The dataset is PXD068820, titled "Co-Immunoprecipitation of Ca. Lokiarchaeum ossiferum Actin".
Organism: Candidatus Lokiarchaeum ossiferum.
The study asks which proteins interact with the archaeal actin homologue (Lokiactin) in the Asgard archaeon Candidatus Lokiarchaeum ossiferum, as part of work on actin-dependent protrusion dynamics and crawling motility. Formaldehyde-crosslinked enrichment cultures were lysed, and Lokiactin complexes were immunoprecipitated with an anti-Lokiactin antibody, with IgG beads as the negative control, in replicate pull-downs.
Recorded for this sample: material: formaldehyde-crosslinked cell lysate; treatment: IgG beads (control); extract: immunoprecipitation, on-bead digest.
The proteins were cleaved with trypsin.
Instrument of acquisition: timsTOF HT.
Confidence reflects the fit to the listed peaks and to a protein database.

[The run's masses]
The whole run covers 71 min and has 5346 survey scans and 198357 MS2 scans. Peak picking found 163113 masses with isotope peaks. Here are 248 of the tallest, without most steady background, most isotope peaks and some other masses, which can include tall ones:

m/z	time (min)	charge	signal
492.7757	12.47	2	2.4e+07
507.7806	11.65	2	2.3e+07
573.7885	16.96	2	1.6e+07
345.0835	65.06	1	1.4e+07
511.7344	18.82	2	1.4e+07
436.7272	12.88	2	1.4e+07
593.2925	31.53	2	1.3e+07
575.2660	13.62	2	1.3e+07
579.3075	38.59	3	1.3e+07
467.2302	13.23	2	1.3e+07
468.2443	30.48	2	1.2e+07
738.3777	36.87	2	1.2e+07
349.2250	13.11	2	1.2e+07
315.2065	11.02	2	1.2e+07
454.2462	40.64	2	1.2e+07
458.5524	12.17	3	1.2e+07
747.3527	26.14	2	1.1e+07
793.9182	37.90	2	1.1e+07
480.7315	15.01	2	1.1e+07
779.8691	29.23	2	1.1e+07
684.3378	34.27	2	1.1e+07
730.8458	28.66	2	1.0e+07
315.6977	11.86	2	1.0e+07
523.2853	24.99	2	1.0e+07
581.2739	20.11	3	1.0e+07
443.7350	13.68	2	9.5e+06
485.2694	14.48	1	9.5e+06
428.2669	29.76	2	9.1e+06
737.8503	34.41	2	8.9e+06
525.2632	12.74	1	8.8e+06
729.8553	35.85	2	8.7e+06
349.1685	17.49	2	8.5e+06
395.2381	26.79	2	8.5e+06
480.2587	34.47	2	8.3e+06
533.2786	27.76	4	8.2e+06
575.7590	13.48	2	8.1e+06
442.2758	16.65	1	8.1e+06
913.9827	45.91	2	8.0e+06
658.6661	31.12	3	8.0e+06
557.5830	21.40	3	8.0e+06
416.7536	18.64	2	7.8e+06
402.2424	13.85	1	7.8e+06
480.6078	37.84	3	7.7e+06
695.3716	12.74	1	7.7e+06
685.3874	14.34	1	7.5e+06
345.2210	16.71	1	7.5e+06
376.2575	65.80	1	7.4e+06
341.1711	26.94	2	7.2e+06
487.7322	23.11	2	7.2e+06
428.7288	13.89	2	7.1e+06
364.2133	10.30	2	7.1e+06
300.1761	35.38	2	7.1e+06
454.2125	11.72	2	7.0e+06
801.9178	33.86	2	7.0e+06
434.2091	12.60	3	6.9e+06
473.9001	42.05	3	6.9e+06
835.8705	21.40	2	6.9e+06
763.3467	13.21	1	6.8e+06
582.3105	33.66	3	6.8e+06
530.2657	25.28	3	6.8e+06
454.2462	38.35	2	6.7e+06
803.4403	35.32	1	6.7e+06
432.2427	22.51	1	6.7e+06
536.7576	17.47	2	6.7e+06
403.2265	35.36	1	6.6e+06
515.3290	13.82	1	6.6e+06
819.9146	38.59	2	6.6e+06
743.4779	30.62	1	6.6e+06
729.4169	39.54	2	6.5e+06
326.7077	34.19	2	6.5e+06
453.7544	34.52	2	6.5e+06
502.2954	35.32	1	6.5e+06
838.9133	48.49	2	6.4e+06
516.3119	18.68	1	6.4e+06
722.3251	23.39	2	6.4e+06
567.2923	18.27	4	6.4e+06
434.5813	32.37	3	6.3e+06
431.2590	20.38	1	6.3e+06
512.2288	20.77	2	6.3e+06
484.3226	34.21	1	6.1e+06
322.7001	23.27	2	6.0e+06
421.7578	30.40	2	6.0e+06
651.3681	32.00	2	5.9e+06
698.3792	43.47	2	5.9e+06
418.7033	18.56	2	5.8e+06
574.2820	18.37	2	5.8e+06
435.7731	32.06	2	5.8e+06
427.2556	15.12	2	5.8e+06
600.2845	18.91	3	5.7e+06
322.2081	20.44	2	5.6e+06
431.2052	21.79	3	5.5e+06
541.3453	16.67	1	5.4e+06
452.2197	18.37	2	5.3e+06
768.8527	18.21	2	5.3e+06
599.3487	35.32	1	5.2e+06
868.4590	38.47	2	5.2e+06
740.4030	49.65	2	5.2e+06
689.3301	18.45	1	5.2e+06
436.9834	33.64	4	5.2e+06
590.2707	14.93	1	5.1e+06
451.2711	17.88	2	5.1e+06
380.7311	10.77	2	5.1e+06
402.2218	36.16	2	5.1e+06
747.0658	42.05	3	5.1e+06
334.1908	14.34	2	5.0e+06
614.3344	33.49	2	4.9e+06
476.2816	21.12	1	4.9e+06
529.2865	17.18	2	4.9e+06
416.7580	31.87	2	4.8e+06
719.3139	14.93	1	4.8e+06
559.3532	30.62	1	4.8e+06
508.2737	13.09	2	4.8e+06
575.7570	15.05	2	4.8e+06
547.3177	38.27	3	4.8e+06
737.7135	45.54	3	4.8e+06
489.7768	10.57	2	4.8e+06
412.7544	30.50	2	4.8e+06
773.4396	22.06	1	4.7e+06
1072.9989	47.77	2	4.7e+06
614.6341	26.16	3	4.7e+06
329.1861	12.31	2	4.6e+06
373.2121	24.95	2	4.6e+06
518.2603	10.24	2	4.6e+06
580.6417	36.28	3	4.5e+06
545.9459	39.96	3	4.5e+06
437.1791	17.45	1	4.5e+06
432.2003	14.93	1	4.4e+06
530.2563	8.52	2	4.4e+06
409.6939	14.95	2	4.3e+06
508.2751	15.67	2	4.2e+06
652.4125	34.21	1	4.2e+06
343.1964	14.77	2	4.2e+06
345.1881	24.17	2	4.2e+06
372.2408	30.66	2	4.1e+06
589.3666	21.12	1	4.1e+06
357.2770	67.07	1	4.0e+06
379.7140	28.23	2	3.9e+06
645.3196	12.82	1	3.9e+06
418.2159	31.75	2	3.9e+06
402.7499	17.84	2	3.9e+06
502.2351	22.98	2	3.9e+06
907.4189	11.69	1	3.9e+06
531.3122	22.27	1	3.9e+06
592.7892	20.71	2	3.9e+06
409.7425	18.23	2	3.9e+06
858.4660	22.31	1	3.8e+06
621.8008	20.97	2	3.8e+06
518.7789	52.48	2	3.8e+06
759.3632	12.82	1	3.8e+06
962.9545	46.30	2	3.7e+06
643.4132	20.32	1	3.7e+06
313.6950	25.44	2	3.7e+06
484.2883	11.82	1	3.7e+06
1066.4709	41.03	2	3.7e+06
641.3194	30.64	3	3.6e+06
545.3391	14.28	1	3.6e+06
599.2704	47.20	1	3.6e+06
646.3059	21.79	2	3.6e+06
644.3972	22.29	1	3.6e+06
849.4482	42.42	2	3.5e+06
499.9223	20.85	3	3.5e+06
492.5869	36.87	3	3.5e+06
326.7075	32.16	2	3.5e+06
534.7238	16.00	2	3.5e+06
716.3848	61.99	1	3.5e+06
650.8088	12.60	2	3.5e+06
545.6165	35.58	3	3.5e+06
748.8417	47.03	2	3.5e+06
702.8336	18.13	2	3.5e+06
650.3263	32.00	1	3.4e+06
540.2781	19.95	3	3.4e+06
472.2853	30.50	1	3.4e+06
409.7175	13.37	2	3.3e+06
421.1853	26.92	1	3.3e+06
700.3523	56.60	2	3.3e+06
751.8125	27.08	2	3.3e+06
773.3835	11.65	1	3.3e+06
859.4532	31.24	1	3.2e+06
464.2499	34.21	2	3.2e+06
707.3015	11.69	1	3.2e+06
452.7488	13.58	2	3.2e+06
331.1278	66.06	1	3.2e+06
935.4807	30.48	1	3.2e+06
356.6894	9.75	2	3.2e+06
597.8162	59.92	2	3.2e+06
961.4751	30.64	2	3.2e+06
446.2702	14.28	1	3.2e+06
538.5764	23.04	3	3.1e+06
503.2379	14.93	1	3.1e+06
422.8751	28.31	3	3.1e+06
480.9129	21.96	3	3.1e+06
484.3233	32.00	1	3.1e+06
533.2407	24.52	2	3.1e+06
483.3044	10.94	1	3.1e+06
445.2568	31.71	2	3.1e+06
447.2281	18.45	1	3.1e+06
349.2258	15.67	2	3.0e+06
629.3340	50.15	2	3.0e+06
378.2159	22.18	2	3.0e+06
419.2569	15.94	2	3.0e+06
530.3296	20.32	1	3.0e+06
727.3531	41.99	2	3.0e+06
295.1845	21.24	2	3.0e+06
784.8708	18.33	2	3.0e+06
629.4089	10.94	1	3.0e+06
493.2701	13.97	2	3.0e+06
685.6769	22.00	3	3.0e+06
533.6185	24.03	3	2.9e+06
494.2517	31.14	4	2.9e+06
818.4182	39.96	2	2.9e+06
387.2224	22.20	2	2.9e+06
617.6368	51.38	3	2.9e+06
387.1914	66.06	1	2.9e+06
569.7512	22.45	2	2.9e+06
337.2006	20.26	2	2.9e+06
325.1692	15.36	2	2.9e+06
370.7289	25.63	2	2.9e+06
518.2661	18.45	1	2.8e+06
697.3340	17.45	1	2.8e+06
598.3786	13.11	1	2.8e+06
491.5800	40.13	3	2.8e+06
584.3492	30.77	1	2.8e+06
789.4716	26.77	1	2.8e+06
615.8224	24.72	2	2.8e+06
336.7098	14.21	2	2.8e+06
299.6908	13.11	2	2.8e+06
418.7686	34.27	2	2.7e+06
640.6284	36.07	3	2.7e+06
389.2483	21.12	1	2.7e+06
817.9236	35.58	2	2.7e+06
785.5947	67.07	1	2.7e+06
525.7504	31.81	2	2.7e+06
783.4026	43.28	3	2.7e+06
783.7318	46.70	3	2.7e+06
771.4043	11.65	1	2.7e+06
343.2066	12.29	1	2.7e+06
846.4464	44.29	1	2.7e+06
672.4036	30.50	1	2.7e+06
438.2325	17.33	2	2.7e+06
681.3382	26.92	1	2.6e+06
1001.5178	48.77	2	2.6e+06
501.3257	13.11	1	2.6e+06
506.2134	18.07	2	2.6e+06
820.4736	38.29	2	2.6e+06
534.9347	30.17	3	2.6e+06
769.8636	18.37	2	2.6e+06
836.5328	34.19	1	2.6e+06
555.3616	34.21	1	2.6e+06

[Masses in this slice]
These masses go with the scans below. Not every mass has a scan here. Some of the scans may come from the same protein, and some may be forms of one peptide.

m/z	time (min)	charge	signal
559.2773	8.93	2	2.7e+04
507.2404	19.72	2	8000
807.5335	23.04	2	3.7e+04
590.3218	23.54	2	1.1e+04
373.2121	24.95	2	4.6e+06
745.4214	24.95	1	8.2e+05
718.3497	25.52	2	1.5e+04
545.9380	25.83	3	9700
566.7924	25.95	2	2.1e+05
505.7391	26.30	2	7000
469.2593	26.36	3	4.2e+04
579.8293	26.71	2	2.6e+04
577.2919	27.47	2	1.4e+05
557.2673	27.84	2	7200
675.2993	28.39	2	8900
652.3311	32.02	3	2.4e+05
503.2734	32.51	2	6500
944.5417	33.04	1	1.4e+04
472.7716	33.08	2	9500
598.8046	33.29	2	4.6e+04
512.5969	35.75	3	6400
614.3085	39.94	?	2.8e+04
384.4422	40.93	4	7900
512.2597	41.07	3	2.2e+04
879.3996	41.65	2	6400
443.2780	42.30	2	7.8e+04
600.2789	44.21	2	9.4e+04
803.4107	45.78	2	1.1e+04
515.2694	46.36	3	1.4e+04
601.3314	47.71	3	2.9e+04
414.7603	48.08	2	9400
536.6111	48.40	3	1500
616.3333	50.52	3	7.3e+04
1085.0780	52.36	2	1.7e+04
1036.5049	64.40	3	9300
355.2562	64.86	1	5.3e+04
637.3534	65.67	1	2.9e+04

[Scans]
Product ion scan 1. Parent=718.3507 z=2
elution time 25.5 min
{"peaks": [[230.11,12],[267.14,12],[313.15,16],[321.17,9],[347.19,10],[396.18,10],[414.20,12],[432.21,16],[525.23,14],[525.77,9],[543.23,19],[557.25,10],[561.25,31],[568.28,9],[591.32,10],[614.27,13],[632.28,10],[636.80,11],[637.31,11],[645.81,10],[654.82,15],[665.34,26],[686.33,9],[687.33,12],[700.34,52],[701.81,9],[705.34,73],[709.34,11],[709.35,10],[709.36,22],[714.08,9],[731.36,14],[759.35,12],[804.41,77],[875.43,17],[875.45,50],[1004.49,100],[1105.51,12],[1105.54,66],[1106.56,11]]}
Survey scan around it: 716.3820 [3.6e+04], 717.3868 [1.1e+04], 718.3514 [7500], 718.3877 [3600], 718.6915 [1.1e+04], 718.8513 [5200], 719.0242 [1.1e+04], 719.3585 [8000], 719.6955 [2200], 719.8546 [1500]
ID: GETTTAAVDAATAEK (0.40); or none of these (0.60)
Peak annotations:
* 347.19 = y3 +AEK
* 705.34 = y7
* 804.41 = y8 +V
* 875.45 = y9 +A
* 561.25 = b6
* 632.28 = b7 +A
* 731.36 = b8 +V
* 687.33 = y7-H2O
* 543.23 = b6-H2O
* 614.27 = b7-H2O
* 709.35 = prec-H2O++

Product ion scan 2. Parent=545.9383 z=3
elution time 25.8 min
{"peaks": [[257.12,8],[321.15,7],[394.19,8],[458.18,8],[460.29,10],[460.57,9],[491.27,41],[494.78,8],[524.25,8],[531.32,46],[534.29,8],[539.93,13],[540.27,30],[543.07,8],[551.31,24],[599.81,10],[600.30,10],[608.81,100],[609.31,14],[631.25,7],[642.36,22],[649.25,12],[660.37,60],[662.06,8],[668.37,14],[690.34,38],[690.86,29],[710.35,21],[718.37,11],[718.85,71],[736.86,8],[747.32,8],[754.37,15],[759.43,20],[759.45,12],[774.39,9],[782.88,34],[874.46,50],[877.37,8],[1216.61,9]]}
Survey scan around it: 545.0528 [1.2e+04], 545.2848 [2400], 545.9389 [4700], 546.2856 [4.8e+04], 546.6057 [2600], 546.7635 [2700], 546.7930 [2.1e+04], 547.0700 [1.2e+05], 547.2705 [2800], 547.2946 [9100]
ID: AGAGYN[Deamidated]NIDVEAANKK (0.75); or AGAGYNN[Deamidated]IDVEAANKK (0.20)
The doubt is over which residue is modified.
Peak annotations, taking the likeliest candidate:
* 460.29 = y4
* 531.32 = y5 +A
* 660.37 = y6 +E
* 759.43 = y7 +V
* 874.46 = y8 +D
* 551.31 = y10++ +NI
* 1216.61 = y11 +N[Deamidated]
* 608.81 = y11++
* 690.34 = y12++ +Y
* 718.85 = y13++ +G
* 754.37 = y14++ +A
* 782.88 = y15++ +G
* 649.25 = b7
* 877.37 = b9 +ID
* 642.36 = y6-H2O
* 599.81 = y11-H2O++
* 600.30 = y11-NH3++
* 710.35 = y13-NH3++
* 631.25 = b7-H2O
* 539.93 = prec-H2O+++
* 458.18 = internal N[Deamidated]NID

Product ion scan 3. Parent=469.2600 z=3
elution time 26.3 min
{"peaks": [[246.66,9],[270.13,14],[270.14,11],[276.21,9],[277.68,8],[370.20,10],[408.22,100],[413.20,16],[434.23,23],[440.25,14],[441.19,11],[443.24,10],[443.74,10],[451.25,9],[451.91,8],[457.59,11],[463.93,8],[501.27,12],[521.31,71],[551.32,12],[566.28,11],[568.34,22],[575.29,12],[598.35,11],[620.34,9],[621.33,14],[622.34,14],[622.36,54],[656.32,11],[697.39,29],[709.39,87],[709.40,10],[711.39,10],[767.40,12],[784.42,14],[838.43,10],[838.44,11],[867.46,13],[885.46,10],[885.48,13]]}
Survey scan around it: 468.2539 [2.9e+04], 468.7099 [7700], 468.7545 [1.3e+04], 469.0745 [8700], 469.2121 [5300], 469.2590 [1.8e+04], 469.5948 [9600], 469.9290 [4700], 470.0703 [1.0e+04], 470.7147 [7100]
ID: KKPVDESTLGFGK (0.99)
Peak annotations:
* 408.22 = y4
* 521.31 = y5 +L
* 622.36 = y6 +T
* 709.39 = y7 +S
* 838.43 = y8 +E
* 575.29 = y11++ +PVD
* 568.34 = b5
* 697.39 = b6 +E
* 784.42 = b7 +S
* 885.48 = b8 +T
* 443.24 = b8++
* 566.28 = y11-H2O++
* 551.32 = b5-NH3
* 767.40 = b7-NH3
* 867.46 = b8-H2O
* 434.23 = b8-H2O++
* 621.33 = b12-H2O++
* 440.25 = internal KPVD
* 441.19 = internal PVDE
* 443.74 = b8++ isotope

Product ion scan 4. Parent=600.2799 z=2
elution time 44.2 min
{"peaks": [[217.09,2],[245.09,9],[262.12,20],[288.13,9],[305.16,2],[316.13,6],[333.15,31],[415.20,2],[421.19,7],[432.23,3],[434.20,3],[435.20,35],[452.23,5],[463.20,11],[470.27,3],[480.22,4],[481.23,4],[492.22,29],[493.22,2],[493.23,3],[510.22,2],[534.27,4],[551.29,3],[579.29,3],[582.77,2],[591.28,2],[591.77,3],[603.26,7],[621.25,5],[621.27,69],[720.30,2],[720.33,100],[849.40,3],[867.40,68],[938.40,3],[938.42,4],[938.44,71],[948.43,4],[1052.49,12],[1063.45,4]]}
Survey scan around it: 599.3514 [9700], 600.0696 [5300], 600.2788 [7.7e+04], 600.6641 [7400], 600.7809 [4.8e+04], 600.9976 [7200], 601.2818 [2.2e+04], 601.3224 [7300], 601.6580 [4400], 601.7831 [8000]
ID: FNFQQEQMK (0.85); or none of these (0.15)
Peak annotations:
* 938.44 = y7
* 1052.49 = y8 +N
* 262.12 = b2 +FN
* 245.09 = b2-NH3
* 591.28 = prec-H2O++
* 591.77 = prec-NH3++

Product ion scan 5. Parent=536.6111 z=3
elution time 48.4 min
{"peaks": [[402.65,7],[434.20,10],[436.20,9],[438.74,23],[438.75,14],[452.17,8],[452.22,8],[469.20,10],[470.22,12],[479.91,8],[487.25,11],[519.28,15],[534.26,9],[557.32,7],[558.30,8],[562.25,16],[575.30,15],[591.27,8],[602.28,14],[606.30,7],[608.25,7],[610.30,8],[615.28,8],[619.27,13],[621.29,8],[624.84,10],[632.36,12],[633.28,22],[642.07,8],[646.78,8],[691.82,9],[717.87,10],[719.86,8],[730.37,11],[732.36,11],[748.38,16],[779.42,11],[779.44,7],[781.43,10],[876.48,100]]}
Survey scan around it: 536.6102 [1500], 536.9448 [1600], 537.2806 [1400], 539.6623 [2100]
ID: IGPSDYVPFLEDKK (0.90)
Peak annotations:
* 519.28 = y4
* 632.36 = y5 +L
* 779.42 = y6 +F
* 876.48 = y7 +P
* 438.74 = y7++
* 470.22 = b5
* 633.28 = b6 +Y
* 732.36 = b7 +V
* 452.22 = b5-H2O
* 615.28 = b6-H2O
* 487.25 = internal PFLE
* 602.28 = internal PFLED

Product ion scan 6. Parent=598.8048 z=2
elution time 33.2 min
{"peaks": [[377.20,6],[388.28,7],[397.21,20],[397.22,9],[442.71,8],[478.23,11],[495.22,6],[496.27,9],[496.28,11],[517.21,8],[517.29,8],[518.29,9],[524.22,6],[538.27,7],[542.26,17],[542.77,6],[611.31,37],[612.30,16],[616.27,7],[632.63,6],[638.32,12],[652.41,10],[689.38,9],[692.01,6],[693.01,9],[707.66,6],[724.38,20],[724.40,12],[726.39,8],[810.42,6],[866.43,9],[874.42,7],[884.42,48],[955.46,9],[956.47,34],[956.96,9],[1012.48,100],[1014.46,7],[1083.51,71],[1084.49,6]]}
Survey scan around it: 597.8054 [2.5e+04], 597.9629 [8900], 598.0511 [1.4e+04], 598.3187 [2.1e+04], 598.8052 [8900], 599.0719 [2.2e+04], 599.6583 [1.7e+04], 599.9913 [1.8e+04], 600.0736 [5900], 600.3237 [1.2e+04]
ID: IAGAC[Carbamidomethyl]IDVYSK (0.99)
Peak annotations:
* 397.21 = y3 +YSK
* 496.28 = y4 +V
* 611.31 = y5 +D
* 724.38 = y6 +I
* 884.42 = y7 +C[Carbamidomethyl]
* 442.71 = y7++
* 955.46 = y8 +A
* 478.23 = y8++
* 1012.48 = y9 +G
* 1083.51 = y10 +A
* 542.26 = y10++

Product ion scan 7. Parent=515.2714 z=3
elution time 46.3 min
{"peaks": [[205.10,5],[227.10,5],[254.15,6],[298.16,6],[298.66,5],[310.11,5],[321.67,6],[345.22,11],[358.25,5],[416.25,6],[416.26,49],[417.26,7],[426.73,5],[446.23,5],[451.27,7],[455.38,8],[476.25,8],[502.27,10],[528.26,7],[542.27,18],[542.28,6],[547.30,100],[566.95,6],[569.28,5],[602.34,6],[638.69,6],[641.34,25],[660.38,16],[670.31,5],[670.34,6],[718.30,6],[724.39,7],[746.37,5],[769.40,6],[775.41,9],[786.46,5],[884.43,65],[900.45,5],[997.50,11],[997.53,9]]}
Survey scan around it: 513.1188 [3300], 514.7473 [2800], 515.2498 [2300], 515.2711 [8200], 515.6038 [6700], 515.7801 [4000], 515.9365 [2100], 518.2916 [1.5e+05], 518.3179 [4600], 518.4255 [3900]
ID: LSHGFVGADLMAVAR (0.99)
Peak annotations:
* 345.22 = y3 +VAR
* 416.26 = y4 +A
* 547.30 = y5 +M
* 660.38 = y6 +L
* 775.41 = y7 +D
* 542.27 = b5
* 641.34 = b6 +V
* 769.40 = b8 +GA
* 884.43 = b9 +D
* 997.50 = b10 +L

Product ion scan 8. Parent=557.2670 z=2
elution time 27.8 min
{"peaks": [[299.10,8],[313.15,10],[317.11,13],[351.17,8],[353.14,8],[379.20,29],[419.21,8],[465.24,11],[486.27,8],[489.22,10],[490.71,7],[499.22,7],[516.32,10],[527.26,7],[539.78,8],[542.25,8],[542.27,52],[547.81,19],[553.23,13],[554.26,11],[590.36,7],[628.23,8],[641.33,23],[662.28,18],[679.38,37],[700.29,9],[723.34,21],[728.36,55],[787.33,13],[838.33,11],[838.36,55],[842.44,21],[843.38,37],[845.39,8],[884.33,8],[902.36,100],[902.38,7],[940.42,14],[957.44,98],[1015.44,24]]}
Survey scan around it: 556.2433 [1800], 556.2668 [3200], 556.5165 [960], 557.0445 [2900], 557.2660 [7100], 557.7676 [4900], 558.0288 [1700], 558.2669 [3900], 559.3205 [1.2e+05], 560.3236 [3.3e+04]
ID: GVNDSVYTMK (0.99)
Peak annotations:
* 379.20 = y3 +TMK
* 542.27 = y4 +Y
* 641.33 = y5 +V
* 728.36 = y6 +S
* 843.38 = y7 +D
* 957.44 = y8 +N
* 940.42 = y8-NH3
* 554.26 = b6-H2O
* 299.10 = internal NDS-H2O
* 317.11 = internal NDS

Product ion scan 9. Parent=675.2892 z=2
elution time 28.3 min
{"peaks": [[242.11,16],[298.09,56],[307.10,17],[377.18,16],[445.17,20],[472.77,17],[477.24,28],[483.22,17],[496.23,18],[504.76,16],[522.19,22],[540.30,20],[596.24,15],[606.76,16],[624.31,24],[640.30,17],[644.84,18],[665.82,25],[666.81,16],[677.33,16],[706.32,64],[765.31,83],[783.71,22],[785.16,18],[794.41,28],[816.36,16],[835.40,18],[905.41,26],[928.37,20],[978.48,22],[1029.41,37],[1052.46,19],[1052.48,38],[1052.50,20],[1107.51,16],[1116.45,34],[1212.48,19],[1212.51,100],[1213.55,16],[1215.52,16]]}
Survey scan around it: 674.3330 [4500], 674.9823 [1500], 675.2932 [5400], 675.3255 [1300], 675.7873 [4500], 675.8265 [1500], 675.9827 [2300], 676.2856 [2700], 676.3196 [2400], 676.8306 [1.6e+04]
ID: HC[Carbamidomethyl]FAQELEC[Carbamidomethyl]R (0.90)
Peak annotations:
* 706.32 = y5
* 905.41 = y7 +AQ
* 1052.48 = y8 +F
* 1212.51 = y9 +C[Carbamidomethyl]
* 606.76 = y9++
* 298.09 = b2 +HC[Carbamidomethyl]
* 445.17 = b3 +F
* 816.36 = y6-H2O

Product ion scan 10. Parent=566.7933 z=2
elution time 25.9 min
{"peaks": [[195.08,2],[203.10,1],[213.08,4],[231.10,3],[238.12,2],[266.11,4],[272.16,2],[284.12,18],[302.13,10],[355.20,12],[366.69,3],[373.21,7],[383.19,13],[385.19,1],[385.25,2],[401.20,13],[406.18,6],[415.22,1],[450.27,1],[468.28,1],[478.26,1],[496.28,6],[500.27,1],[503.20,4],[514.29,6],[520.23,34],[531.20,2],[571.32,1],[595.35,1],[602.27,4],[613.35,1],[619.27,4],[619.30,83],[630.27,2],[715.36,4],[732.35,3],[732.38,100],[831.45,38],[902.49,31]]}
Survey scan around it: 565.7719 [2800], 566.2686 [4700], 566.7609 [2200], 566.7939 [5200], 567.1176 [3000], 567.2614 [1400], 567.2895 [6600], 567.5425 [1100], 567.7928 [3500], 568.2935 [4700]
ID: ETAVIVNC[Carbamidomethyl]AR (0.99)
Peak annotations:
* 406.18 = y3 +C[Carbamidomethyl]AR
* 520.23 = y4 +N
* 619.30 = y5 +V
* 732.38 = y6 +I
* 366.69 = y6++
* 831.45 = y7 +V
* 902.49 = y8 +A
* 231.10 = b2 +ET
* 302.13 = b3 +A
* 401.20 = b4 +V
* 514.29 = b5 +I
* 613.35 = b6 +V
* 503.20 = y4-NH3
* 602.27 = y5-NH3
* 715.36 = y6-NH3
* 213.08 = b2-H2O
* 284.12 = b3-H2O
* 383.19 = b4-H2O
* 496.28 = b5-H2O
* 595.35 = b6-H2O
* 203.10 = a2
* 373.21 = a4
* 385.25 = internal TAVI

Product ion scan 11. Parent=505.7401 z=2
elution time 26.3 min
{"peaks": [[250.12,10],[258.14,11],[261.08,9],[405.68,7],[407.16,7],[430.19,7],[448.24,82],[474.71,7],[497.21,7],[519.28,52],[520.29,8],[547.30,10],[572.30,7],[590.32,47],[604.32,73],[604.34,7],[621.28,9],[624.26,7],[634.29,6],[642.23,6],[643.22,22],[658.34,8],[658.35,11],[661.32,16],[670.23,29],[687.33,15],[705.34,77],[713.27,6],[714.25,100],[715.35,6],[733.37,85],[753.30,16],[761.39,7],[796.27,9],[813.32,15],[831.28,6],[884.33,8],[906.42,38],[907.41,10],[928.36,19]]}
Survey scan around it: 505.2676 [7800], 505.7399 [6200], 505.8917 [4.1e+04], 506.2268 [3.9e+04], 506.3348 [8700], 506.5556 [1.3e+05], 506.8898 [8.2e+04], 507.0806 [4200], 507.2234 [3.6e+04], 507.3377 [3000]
ID: NYEGVIC[Carbamidomethyl]R (0.99)
Peak annotations:
* 448.24 = y3 +IC[Carbamidomethyl]R
* 547.30 = y4 +V
* 604.32 = y5 +G
* 733.37 = y6 +E
* 407.16 = b3 +NYE
* 715.35 = y6-H2O
* 261.08 = b2-NH3
* 250.12 = a2

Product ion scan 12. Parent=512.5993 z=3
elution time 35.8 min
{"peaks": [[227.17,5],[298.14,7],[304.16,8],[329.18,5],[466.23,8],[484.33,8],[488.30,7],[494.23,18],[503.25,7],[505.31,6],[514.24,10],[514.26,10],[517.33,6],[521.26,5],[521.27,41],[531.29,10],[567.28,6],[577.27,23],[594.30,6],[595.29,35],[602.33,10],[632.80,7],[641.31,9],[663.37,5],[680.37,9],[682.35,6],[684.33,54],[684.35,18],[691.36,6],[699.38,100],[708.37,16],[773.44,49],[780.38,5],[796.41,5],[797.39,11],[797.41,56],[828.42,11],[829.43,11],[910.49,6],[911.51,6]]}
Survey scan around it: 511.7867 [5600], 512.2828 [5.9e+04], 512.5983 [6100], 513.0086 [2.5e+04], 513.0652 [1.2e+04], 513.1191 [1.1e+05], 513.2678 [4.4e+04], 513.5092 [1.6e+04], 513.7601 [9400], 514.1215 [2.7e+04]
ID: HGEGITIEPANLER (0.99)
Peak annotations:
* 304.16 = y2 +ER
* 531.29 = y4 +NL
* 602.33 = y5 +A
* 699.38 = y6 +P
* 828.42 = y7 +E
* 494.23 = b5
* 595.29 = b6 +T
* 298.14 = b6++
* 708.37 = b7 +I
* 503.25 = b10++ +EPA
* 514.26 = y4-NH3
* 682.35 = y6-NH3
* 691.36 = y13-NH3++
* 577.27 = b6-H2O
* 567.28 = a6
* 680.37 = a7
* 829.43 = y7 isotope

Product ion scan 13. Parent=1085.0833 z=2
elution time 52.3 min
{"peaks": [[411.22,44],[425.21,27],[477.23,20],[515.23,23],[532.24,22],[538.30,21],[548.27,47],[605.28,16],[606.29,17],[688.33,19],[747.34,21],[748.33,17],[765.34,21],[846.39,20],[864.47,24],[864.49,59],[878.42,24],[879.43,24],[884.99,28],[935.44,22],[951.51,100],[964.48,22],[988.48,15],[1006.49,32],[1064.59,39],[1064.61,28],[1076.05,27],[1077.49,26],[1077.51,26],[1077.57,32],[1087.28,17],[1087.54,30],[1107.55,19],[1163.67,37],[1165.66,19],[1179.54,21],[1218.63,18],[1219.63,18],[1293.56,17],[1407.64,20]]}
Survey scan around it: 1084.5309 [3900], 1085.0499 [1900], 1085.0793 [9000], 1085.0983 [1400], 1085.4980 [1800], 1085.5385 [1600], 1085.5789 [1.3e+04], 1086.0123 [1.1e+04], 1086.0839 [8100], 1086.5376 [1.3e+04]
ID: LSEAFGTGTAAVISPVGSITYK (0.90)
Peak annotations:
* 411.22 = y3 +TYK
* 864.49 = y8
* 951.51 = y9 +S
* 1064.59 = y10 +I
* 1163.67 = y11 +V
* 884.99 = y18++
* 548.27 = b5
* 605.28 = b6 +G
* 935.44 = b10
* 1006.49 = b11 +A
* 1218.63 = b13 +VI
* 688.33 = b7-H2O
* 846.39 = b9-H2O
* 988.48 = b11-H2O
* 1087.54 = b12-H2O
* 1076.05 = prec-H2O++
* 1219.63 = b13 isotope

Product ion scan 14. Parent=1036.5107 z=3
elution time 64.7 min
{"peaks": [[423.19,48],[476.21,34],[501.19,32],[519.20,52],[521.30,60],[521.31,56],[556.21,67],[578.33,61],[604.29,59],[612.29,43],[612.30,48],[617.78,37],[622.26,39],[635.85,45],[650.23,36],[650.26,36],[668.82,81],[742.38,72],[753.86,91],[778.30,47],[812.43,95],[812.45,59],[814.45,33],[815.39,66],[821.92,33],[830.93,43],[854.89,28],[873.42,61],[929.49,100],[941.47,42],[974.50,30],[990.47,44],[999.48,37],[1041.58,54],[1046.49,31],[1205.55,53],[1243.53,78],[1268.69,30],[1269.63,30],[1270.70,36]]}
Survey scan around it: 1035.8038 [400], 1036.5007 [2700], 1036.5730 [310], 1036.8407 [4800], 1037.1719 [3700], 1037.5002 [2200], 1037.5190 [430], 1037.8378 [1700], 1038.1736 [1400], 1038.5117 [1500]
ID: DASSSAMQVEGGIITGYTAASAVQAYGFNIK (0.60); or none of these (0.40)
Peak annotations:
* 521.31 = y4
* 578.33 = y5 +G
* 812.43 = y7 +AY
* 830.93 = y16++
* 519.20 = b6
* 778.30 = b8 +MQ
* 821.92 = y16-H2O++
* 929.49 = y18-NH3++
* 501.19 = b6-H2O
* 423.19 = internal TGYT

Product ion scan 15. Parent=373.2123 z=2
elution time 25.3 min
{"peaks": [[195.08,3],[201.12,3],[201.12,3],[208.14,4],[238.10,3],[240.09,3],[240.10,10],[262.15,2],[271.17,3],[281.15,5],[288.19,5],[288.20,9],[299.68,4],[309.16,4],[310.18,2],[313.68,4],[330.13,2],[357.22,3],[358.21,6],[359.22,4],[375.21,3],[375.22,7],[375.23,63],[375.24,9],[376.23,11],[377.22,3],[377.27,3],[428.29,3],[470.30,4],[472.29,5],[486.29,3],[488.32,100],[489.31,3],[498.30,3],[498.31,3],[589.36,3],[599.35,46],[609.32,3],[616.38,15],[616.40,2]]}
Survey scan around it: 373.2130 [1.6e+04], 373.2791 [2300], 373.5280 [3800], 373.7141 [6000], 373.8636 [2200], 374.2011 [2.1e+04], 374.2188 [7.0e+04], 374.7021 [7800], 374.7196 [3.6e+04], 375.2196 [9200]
ID: GAELSLR (0.85); or none of these (0.15)
Peak annotations:
* 288.20 = y2 +LR
* 375.23 = y3 +S
* 488.32 = y4 +L
* 271.17 = y2-NH3
* 358.21 = y3-NH3
* 470.30 = y4-H2O
* 599.35 = y5-H2O
* 240.10 = b3-H2O

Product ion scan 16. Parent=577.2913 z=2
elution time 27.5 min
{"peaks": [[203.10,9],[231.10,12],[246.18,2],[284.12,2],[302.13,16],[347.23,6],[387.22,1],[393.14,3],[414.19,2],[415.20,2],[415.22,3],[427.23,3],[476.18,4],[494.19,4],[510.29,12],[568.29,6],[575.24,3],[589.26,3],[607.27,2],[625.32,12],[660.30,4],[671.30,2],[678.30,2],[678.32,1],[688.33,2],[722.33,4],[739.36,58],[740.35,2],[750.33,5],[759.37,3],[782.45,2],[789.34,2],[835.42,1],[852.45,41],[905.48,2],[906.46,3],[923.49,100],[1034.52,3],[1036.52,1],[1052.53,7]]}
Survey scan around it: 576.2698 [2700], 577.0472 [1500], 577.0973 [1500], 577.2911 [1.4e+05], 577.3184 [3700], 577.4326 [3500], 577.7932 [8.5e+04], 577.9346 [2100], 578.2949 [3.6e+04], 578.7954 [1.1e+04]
ID: TEAINDYTVK (0.99)
Peak annotations:
* 246.18 = y2 +VK
* 347.23 = y3 +T
* 510.29 = y4 +Y
* 625.32 = y5 +D
* 739.36 = y6 +N
* 852.45 = y7 +I
* 923.49 = y8 +A
* 1052.53 = y9 +E
* 231.10 = b2 +TE
* 302.13 = b3 +A
* 415.22 = b4 +I
* 722.33 = y6-NH3
* 835.42 = y7-NH3
* 905.48 = y8-H2O
* 906.46 = y8-NH3
* 1034.52 = y9-H2O
* 284.12 = b3-H2O
* 789.34 = b7-H2O
* 203.10 = a2
* 568.29 = prec-H2O++
* 393.14 = internal NDY
* 494.19 = internal NDYT

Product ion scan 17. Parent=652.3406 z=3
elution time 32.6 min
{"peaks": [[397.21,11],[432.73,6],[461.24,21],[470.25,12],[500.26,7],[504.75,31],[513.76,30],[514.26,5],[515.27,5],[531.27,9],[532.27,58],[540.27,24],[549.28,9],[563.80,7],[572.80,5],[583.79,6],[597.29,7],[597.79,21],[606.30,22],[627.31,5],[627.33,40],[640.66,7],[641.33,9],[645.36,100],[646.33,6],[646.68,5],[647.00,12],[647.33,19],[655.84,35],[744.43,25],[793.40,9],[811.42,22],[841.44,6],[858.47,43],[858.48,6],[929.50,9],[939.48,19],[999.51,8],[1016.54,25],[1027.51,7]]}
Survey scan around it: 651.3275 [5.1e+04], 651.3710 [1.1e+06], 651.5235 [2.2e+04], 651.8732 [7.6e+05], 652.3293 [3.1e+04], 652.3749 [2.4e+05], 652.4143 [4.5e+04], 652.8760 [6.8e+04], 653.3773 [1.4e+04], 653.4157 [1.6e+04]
ID: no peptide assigned

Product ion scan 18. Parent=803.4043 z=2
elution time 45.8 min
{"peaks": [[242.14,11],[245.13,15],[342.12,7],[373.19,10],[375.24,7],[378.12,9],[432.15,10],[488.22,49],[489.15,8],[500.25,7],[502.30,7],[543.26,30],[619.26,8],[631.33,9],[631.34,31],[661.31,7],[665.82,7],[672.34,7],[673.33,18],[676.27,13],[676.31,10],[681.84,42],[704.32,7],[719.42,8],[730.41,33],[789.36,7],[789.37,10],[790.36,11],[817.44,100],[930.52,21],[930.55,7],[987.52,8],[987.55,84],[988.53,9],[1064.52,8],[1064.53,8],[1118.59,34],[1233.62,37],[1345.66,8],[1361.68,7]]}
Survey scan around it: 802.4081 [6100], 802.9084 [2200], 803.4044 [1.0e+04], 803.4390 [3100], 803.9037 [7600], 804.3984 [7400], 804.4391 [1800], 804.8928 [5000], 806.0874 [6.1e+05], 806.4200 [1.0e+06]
ID: MLQDMGISVEQNLK (0.99)
Peak annotations:
* 502.30 = y4
* 631.34 = y5 +E
* 730.41 = y6 +V
* 817.44 = y7 +S
* 930.52 = y8 +I
* 987.55 = y9 +G
* 1118.59 = y10 +M
* 1233.62 = y11 +D
* 1361.68 = y12 +Q
* 245.13 = b2 +ML
* 373.19 = b3 +Q
* 488.22 = b4 +D
* 619.26 = b5 +M
* 676.27 = b6 +G
* 789.36 = b7 +I
* 672.34 = y12-H2O++
* 432.15 = internal QDMG

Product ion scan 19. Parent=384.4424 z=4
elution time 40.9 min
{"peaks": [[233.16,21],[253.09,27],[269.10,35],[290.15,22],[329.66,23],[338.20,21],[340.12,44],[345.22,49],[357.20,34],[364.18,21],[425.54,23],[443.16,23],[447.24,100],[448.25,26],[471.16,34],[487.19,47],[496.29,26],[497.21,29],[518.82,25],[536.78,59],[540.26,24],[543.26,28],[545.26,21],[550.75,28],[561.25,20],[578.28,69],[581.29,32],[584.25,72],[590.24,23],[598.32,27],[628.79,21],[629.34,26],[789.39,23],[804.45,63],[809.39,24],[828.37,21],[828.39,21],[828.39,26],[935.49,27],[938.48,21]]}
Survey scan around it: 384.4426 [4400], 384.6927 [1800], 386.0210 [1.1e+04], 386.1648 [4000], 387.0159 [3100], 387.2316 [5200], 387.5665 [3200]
ID: IFSDHMLIMHYK (0.99)
Peak annotations:
* 447.24 = y3 +HYK
* 578.28 = y4 +M
* 804.45 = y6 +LI
* 935.49 = y7 +M
* 536.78 = y8++ +H
* 425.54 = y10+++ +SD
* 561.25 = y4-NH3
* 233.16 = a2
* 471.16 = internal SDHM
* 487.19 = internal FSDH
* 545.26 = internal IMHY

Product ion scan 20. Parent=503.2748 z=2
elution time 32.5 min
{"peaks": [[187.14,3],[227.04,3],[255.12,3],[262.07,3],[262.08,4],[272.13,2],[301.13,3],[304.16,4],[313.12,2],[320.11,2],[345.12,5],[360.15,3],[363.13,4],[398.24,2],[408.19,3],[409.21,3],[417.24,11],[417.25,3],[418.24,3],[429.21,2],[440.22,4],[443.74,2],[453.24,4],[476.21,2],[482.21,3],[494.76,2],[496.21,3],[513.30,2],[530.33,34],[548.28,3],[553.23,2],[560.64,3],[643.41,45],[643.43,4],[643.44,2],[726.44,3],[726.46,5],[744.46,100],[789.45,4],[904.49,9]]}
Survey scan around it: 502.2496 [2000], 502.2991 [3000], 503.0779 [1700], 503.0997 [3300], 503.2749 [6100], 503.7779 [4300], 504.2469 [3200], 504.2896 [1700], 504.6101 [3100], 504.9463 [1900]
ID: TC[Carbamidomethyl]TILIER (0.99)
Peak annotations:
* 304.16 = y2 +ER
* 417.24 = y3 +I
* 530.33 = y4 +L
* 643.41 = y5 +I
* 744.46 = y6 +T
* 904.49 = y7 +C[Carbamidomethyl]
* 262.08 = b2 +TC[Carbamidomethyl]
* 363.13 = b3 +T
* 476.21 = b4 +I
* 513.30 = y4-NH3
* 726.44 = y6-H2O
* 443.74 = y7-H2O++
* 345.12 = b3-H2O
* 494.76 = prec-NH3++

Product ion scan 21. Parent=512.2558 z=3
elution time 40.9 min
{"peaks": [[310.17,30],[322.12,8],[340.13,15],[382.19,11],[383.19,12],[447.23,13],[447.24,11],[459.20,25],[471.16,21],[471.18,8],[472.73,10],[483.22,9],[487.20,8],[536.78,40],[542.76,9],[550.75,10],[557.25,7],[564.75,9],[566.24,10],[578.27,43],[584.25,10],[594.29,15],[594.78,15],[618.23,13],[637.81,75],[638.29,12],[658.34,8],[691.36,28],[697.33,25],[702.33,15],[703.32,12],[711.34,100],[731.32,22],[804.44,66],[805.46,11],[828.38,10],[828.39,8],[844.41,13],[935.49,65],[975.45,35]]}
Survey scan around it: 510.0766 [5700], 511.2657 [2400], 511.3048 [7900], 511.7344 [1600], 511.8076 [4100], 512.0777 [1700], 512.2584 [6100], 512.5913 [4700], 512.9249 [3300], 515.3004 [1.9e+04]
Same neutral mass as scan 19, at another charge and at about the same time. The peaks in common include that scan's y3, y4, y6, y7 and y8++.
ID: IFSDHMLIMHYK (0.99)
Peak annotations:
* 310.17 = y2 +YK
* 447.23 = y3 +H
* 578.27 = y4 +M
* 691.36 = y5 +I
* 804.44 = y6 +L
* 935.49 = y7 +M
* 536.78 = y8++ +H
* 594.29 = y9++ +D
* 637.81 = y10++ +S
* 711.34 = y11++ +F
* 731.32 = b6
* 844.41 = b7 +L
* 702.33 = y11-H2O++
* 322.12 = internal SDH-H2O
* 340.13 = internal SDH
* 382.19 = internal HML
* 471.16 = internal SDHM
* 594.78 = y9++ isotope

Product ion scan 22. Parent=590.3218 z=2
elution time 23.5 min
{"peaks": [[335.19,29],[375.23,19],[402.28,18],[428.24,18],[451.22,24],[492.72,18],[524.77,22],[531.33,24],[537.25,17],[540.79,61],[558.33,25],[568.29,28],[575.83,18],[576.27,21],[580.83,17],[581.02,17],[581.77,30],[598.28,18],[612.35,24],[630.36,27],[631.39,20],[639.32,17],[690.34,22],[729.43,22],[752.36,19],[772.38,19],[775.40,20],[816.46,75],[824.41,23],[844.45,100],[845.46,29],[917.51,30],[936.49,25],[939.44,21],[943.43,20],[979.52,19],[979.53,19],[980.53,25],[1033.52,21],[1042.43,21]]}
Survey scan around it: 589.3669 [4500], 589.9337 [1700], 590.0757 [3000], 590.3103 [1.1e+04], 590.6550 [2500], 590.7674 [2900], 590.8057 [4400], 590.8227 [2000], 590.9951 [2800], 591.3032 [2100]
ID: VTYGEVEVRK (0.99)
Peak annotations:
* 402.28 = y3 +VRK
* 531.33 = y4 +E
* 816.46 = y7 +GEV
* 979.52 = y8 +Y
* 540.79 = y9++ +T
* 1033.52 = b9

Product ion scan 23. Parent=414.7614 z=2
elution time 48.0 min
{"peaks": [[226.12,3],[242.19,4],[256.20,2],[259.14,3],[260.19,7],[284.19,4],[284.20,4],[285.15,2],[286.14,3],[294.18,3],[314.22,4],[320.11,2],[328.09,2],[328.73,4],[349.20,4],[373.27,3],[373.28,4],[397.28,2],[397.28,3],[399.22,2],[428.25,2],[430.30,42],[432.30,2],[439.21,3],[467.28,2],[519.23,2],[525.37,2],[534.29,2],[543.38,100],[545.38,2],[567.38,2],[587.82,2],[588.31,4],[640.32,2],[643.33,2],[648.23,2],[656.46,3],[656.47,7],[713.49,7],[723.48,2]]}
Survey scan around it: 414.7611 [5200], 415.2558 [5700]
ID: DGIIGILK (0.99)
Peak annotations:
* 260.19 = y2 +LK
* 373.28 = y3 +I
* 430.30 = y4 +G
* 543.38 = y5 +I
* 656.47 = y6 +I
* 713.49 = y7 +G
* 286.14 = b3 +DGI
* 399.22 = b4 +I
* 242.19 = y2-H2O
* 397.28 = internal IIGI

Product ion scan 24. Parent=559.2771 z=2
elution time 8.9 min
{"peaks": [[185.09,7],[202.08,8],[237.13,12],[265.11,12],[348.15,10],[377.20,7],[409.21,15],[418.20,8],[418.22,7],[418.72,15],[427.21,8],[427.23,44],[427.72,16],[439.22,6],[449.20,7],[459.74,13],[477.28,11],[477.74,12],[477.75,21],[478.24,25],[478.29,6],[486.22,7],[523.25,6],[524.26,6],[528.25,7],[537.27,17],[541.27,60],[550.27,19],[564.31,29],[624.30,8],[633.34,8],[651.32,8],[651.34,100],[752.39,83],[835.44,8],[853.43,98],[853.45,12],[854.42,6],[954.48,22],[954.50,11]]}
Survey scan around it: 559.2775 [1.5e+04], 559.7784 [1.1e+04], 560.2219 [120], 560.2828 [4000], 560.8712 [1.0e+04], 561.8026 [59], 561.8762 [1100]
ID: YTTTSSSSRK (0.99)
Peak annotations:
* 477.28 = y4
* 564.31 = y5 +S
* 651.34 = y6 +S
* 752.39 = y7 +T
* 853.43 = y8 +T
* 427.23 = y8++
* 954.48 = y9 +T
* 477.74 = y9++
* 265.11 = b2 +YT
* 486.22 = b9++
* 633.34 = y6-H2O
* 835.44 = y8-H2O
* 418.22 = y8-H2O++
* 418.72 = y8-NH3++
* 348.15 = b3-H2O
* 449.20 = b4-H2O
* 237.13 = a2
* 550.27 = prec-H2O++
* 418.20 = internal SSSR

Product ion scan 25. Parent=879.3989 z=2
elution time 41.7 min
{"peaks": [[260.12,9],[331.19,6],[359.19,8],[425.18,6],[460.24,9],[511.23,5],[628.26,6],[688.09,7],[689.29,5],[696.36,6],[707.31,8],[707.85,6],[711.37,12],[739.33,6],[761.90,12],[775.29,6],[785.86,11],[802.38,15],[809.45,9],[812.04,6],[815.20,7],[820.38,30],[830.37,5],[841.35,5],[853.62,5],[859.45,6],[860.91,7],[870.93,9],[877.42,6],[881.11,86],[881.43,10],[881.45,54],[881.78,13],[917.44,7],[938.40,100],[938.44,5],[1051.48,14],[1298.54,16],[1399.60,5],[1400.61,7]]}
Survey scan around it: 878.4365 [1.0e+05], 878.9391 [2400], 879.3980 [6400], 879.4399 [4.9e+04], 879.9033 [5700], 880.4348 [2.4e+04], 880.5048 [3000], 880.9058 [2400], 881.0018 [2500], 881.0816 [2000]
ID: TSAVTSC[Carbamidomethyl]LPYDIDC[Carbamidomethyl]R (0.90)
Peak annotations:
* 841.35 = y6
* 938.40 = y7 +P
* 1051.48 = y8 +L
* 1298.54 = y10 +SC[Carbamidomethyl]
* 1399.60 = y11 +T
* 260.12 = b3 +TSA
* 359.19 = b4 +V
* 460.24 = b5 +T
* 707.31 = b7 +SC[Carbamidomethyl]
* 820.38 = b8 +L
* 917.44 = b9 +P
* 689.29 = b7-H2O
* 802.38 = b8-H2O
* 1400.61 = y11 isotope

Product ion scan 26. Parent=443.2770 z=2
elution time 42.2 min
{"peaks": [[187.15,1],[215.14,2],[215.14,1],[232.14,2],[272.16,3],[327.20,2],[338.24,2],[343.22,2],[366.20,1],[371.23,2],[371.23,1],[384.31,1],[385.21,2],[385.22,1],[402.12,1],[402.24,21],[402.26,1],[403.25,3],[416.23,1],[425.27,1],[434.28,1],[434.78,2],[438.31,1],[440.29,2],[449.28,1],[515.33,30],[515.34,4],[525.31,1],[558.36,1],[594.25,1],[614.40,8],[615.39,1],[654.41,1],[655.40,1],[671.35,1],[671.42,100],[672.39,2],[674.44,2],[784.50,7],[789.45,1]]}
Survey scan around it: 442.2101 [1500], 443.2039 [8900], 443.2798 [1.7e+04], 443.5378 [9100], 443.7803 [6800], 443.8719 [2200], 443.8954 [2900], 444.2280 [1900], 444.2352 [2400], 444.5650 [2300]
ID: TLGVLGIGR (0.99)
Peak annotations:
* 232.14 = y2 +GR
* 402.24 = y4 +GI
* 515.33 = y5 +L
* 614.40 = y6 +V
* 671.42 = y7 +G
* 784.50 = y8 +L
* 215.14 = b2 +TL
* 272.16 = b3 +G
* 371.23 = b4 +V
* 654.41 = b7 +LGI
* 385.22 = y4-NH3
* 187.15 = a2
* 434.28 = prec-H2O++
* 327.20 = internal GVLG

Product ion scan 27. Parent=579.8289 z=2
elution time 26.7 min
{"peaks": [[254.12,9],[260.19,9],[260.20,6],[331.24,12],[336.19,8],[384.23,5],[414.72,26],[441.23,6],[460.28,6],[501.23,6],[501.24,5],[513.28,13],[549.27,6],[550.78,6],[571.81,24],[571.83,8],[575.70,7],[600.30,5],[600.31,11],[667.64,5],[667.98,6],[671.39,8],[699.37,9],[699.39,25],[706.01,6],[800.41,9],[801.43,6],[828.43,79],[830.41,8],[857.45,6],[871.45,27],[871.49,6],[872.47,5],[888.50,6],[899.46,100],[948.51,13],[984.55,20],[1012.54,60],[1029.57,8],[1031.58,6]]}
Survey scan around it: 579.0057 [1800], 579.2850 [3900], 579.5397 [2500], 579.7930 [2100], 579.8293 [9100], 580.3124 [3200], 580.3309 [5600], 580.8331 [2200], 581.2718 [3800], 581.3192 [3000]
ID: NRIESVEALK (0.99)
Peak annotations:
* 260.20 = y2 +LK
* 331.24 = y3 +A
* 460.28 = y4 +E
* 888.50 = y8
* 384.23 = b3 +NRI
* 513.28 = b4 +E
* 600.31 = b5 +S
* 699.37 = b6 +V
* 828.43 = b7 +E
* 414.72 = b7++
* 899.46 = b8 +A
* 1012.54 = b9 +L
* 871.49 = y8-NH3
* 254.12 = b2-NH3
* 441.23 = b8-H2O++
* 671.39 = a6
* 984.55 = a9

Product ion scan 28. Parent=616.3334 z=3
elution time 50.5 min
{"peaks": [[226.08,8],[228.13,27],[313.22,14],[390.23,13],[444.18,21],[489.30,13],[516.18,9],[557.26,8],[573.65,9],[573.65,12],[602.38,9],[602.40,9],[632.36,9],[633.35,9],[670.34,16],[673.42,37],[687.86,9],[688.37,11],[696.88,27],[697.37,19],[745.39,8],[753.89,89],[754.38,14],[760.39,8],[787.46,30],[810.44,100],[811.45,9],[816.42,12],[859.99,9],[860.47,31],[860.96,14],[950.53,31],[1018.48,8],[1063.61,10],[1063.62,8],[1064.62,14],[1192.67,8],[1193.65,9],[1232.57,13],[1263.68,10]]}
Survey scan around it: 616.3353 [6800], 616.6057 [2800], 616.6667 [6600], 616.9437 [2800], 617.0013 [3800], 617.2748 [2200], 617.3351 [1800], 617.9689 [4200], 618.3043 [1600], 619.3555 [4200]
ID: GAVINEAELYNALVDKK (0.99)
Peak annotations:
* 390.23 = y3 +DKK
* 489.30 = y4 +V
* 602.38 = y5 +L
* 673.42 = y6 +A
* 787.46 = y7 +N
* 950.53 = y8 +Y
* 1063.61 = y9 +L
* 1192.67 = y10 +E
* 1263.68 = y11 +A
* 632.36 = y11++
* 696.88 = y12++ +E
* 753.89 = y13++ +N
* 810.44 = y14++ +I
* 859.99 = y15++ +V
* 573.65 = y15+++
* 228.13 = b3 +GAV
* 687.86 = y12-H2O++
* 688.37 = y12-NH3++
* 745.39 = y13-NH3++
* 444.18 = internal NEAE

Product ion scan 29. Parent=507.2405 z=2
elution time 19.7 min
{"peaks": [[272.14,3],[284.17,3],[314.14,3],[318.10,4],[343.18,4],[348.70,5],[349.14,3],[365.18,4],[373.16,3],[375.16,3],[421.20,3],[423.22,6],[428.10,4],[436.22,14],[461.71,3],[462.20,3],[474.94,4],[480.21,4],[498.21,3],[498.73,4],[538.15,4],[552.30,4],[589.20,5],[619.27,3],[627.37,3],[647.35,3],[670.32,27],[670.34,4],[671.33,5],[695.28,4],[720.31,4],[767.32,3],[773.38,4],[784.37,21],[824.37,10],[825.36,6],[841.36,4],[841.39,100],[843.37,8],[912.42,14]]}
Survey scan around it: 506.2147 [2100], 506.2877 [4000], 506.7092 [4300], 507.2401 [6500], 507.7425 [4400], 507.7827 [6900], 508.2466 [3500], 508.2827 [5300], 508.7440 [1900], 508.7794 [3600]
ID: TAGNYAASMK (0.99)
Peak annotations:
* 365.18 = y3 +SMK
* 436.22 = y4 +A
* 670.32 = y6 +YA
* 784.37 = y7 +N
* 841.39 = y8 +G
* 421.20 = y8++
* 912.42 = y9 +A
* 824.37 = y8-NH3
* 498.73 = prec-NH3++

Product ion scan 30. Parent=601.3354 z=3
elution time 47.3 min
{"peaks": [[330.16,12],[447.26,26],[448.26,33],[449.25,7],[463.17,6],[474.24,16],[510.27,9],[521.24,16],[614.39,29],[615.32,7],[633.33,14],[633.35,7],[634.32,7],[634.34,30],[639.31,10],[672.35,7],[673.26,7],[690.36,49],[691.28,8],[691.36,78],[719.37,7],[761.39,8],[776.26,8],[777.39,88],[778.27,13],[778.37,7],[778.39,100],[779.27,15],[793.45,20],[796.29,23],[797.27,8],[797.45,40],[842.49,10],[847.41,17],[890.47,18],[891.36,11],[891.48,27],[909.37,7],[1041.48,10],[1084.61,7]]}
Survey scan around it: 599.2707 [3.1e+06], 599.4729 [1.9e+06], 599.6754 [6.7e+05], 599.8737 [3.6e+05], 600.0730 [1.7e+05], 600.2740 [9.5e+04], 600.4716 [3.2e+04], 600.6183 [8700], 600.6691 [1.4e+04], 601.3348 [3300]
ID: AHPPAPFELDLPEIKK (0.90)
Peak annotations:
* 614.39 = y5
* 842.49 = y7 +DL
* 1084.61 = y9 +EL
* 797.45 = y14++
* 474.24 = b5
* 847.41 = b8 +PFE
* 634.32 = b12-H2O++

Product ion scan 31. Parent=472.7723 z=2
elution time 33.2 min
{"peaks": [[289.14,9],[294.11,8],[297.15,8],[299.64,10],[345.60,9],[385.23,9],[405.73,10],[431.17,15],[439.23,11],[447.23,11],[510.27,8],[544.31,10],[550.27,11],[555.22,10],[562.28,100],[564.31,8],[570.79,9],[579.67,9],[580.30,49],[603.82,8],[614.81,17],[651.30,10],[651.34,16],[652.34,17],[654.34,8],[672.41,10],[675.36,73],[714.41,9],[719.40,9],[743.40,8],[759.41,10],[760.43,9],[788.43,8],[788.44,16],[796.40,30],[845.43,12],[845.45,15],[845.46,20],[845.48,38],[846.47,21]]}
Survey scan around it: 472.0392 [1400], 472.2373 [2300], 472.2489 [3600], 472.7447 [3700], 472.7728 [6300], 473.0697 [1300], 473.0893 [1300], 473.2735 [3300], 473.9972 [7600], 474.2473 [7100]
ID: VGIIIC[Carbamidomethyl]NR (0.99)
Peak annotations:
* 562.28 = y4
* 675.36 = y5 +I
* 788.44 = y6 +I
* 845.46 = y7 +G
* 846.47 = y7 isotope

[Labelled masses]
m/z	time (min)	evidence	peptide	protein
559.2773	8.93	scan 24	YTTTSSSSRK	KRT6A of Homo sapiens (or a close relative), a contaminant
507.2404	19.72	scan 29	TAGNYAASMK	Branched-chain-amino-acid aminotransferase (A0ABY6HNS4)
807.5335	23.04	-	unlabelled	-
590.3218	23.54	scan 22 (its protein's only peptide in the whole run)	VTYGEVEVRK	prf1 (rests on one peptide)
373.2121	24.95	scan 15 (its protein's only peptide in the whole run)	GAELSLR	Tryptophanase (A0ABY6HY85) (rests on one peptide)
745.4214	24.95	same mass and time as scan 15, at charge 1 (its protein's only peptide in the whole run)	GAELSLR	Tryptophanase (A0ABY6HY85) (rests on one peptide)
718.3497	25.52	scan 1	GETTTAAVDAATAEK (only a guess)	-
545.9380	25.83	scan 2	AGAGYN[Deamidated]NIDVEAANKK (site uncertain)	Glyoxylate reductase (A0ABY6HQJ2)
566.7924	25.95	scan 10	ETAVIVNC[Carbamidomethyl]AR	Glyoxylate reductase (A0ABY6HQJ2)
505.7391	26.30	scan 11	NYEGVIC[Carbamidomethyl]R	L-lysine 2,3-aminomutase (A0ABY6HS13)
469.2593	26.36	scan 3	KKPVDESTLGFGK	Branched-chain-amino-acid aminotransferase (A0ABY6HNS4)
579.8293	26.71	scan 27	NRIESVEALK	L-lysine 2,3-aminomutase (A0ABY6HS13)
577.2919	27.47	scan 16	TEAINDYTVK	Solute-binding protein family 5 domain-containing protein (A0ABY6HR69)
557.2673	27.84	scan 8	GVNDSVYTMK	L-lysine 2,3-aminomutase (A0ABY6HS13)
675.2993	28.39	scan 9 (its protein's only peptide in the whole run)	HC[Carbamidomethyl]FAQELEC[Carbamidomethyl]R	4-vinyl reductase 4VR domain-containing protein (A0ABY6I1Q6) (rests on one peptide)
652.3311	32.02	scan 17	unlabelled	-
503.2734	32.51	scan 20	TC[Carbamidomethyl]TILIER	Ferredoxin--NADP reductase (A0ABY6HYA4)
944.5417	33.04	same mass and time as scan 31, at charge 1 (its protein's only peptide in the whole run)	VGIIIC[Carbamidomethyl]NR	CGGC domain-containing protein (A0ABY6I0S5) (rests on one peptide)
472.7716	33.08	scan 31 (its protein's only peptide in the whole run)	VGIIIC[Carbamidomethyl]NR	CGGC domain-containing protein (A0ABY6I0S5) (rests on one peptide)
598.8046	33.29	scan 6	IAGAC[Carbamidomethyl]IDVYSK	Glyoxylate reductase (A0ABY6HQJ2)
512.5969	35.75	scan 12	HGEGITIEPANLER	L-lysine 2,3-aminomutase (A0ABY6HS13)
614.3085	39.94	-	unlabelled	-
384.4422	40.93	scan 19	IFSDHMLIMHYK	Branched-chain-amino-acid aminotransferase (A0ABY6HNS4)
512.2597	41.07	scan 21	IFSDHMLIMHYK	Branched-chain-amino-acid aminotransferase (A0ABY6HNS4)
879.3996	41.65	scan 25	TSAVTSC[Carbamidomethyl]LPYDIDC[Carbamidomethyl]R	Myo-inositol-1-phosphate synthase GAPDH-like domain-containing protein (A0ABY6HSZ8)
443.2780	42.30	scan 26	TLGVLGIGR	Glyoxylate reductase (A0ABY6HQJ2)
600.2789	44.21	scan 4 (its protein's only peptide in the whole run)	FNFQQEQMK	site-specific DNA-methyltransferase (adenine-specific) (A0ABY6HKD5) (rests on one peptide)
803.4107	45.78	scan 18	MLQDMGISVEQNLK	Ferredoxin--NADP reductase (A0ABY6HYA4)
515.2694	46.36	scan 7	LSHGFVGADLMAVAR	VCP-like ATPase (A0ABY6HYW3)
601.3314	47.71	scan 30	AHPPAPFELDLPEIKK	Ferredoxin--NADP reductase (A0ABY6HYA4)
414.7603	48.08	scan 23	DGIIGILK	Ferredoxin--NADP reductase (A0ABY6HYA4)
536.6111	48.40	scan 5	IGPSDYVPFLEDKK	Myo-inositol-1-phosphate synthase GAPDH-like domain-containing protein (A0ABY6HSZ8)
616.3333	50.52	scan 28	GAVINEAELYNALVDKK	Glyoxylate reductase (A0ABY6HQJ2)
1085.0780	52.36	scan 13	LSEAFGTGTAAVISPVGSITYK	Branched-chain-amino-acid aminotransferase (A0ABY6HNS4)
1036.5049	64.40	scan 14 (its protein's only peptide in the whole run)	DASSSAMQVEGGIITGYTAASAVQAYGFNIK (uncertain)	Flagellin (A0ABY6HXB8), if the peptide is right (rests on one peptide)
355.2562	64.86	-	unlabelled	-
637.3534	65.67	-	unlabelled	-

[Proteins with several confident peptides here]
- Scans 2, 6, 10, 26 and 28: 5 peptides of Glyoxylate reductase (NEF87_002044, A0ABY6HQJ2). These scans cover residues 75-90, 146-154 and 227-264 of its 325 residues.
- Scans 3, 13, 19, 21 and 29: 4 peptides of Branched-chain-amino-acid aminotransferase (NEF87_001448, A0ABY6HNS4). These scans cover residues 13-37, 194-203 and 292-313 of its 353 residues.
- Scans 5 and 25: 2 peptides of Myo-inositol-1-phosphate synthase GAPDH-like domain-containing protein (NEF87_002820, A0ABY6HSZ8). These scans cover residues 282-310 of its 398 residues.
- Scans 8, 11, 12 and 27: 4 peptides of L-lysine 2,3-aminomutase (NEF87_002590, A0ABY6HS13). These scans cover residues 27-36, 265-274, 358-365 and 401-414 of its 422 residues.
- Scans 18, 20, 23 and 30: 4 peptides of Ferredoxin--NADP reductase (NEF87_004805, A0ABY6HYA4). These scans cover residues 208-215, 411-424, 435-450 and 649-656 of its 694 residues.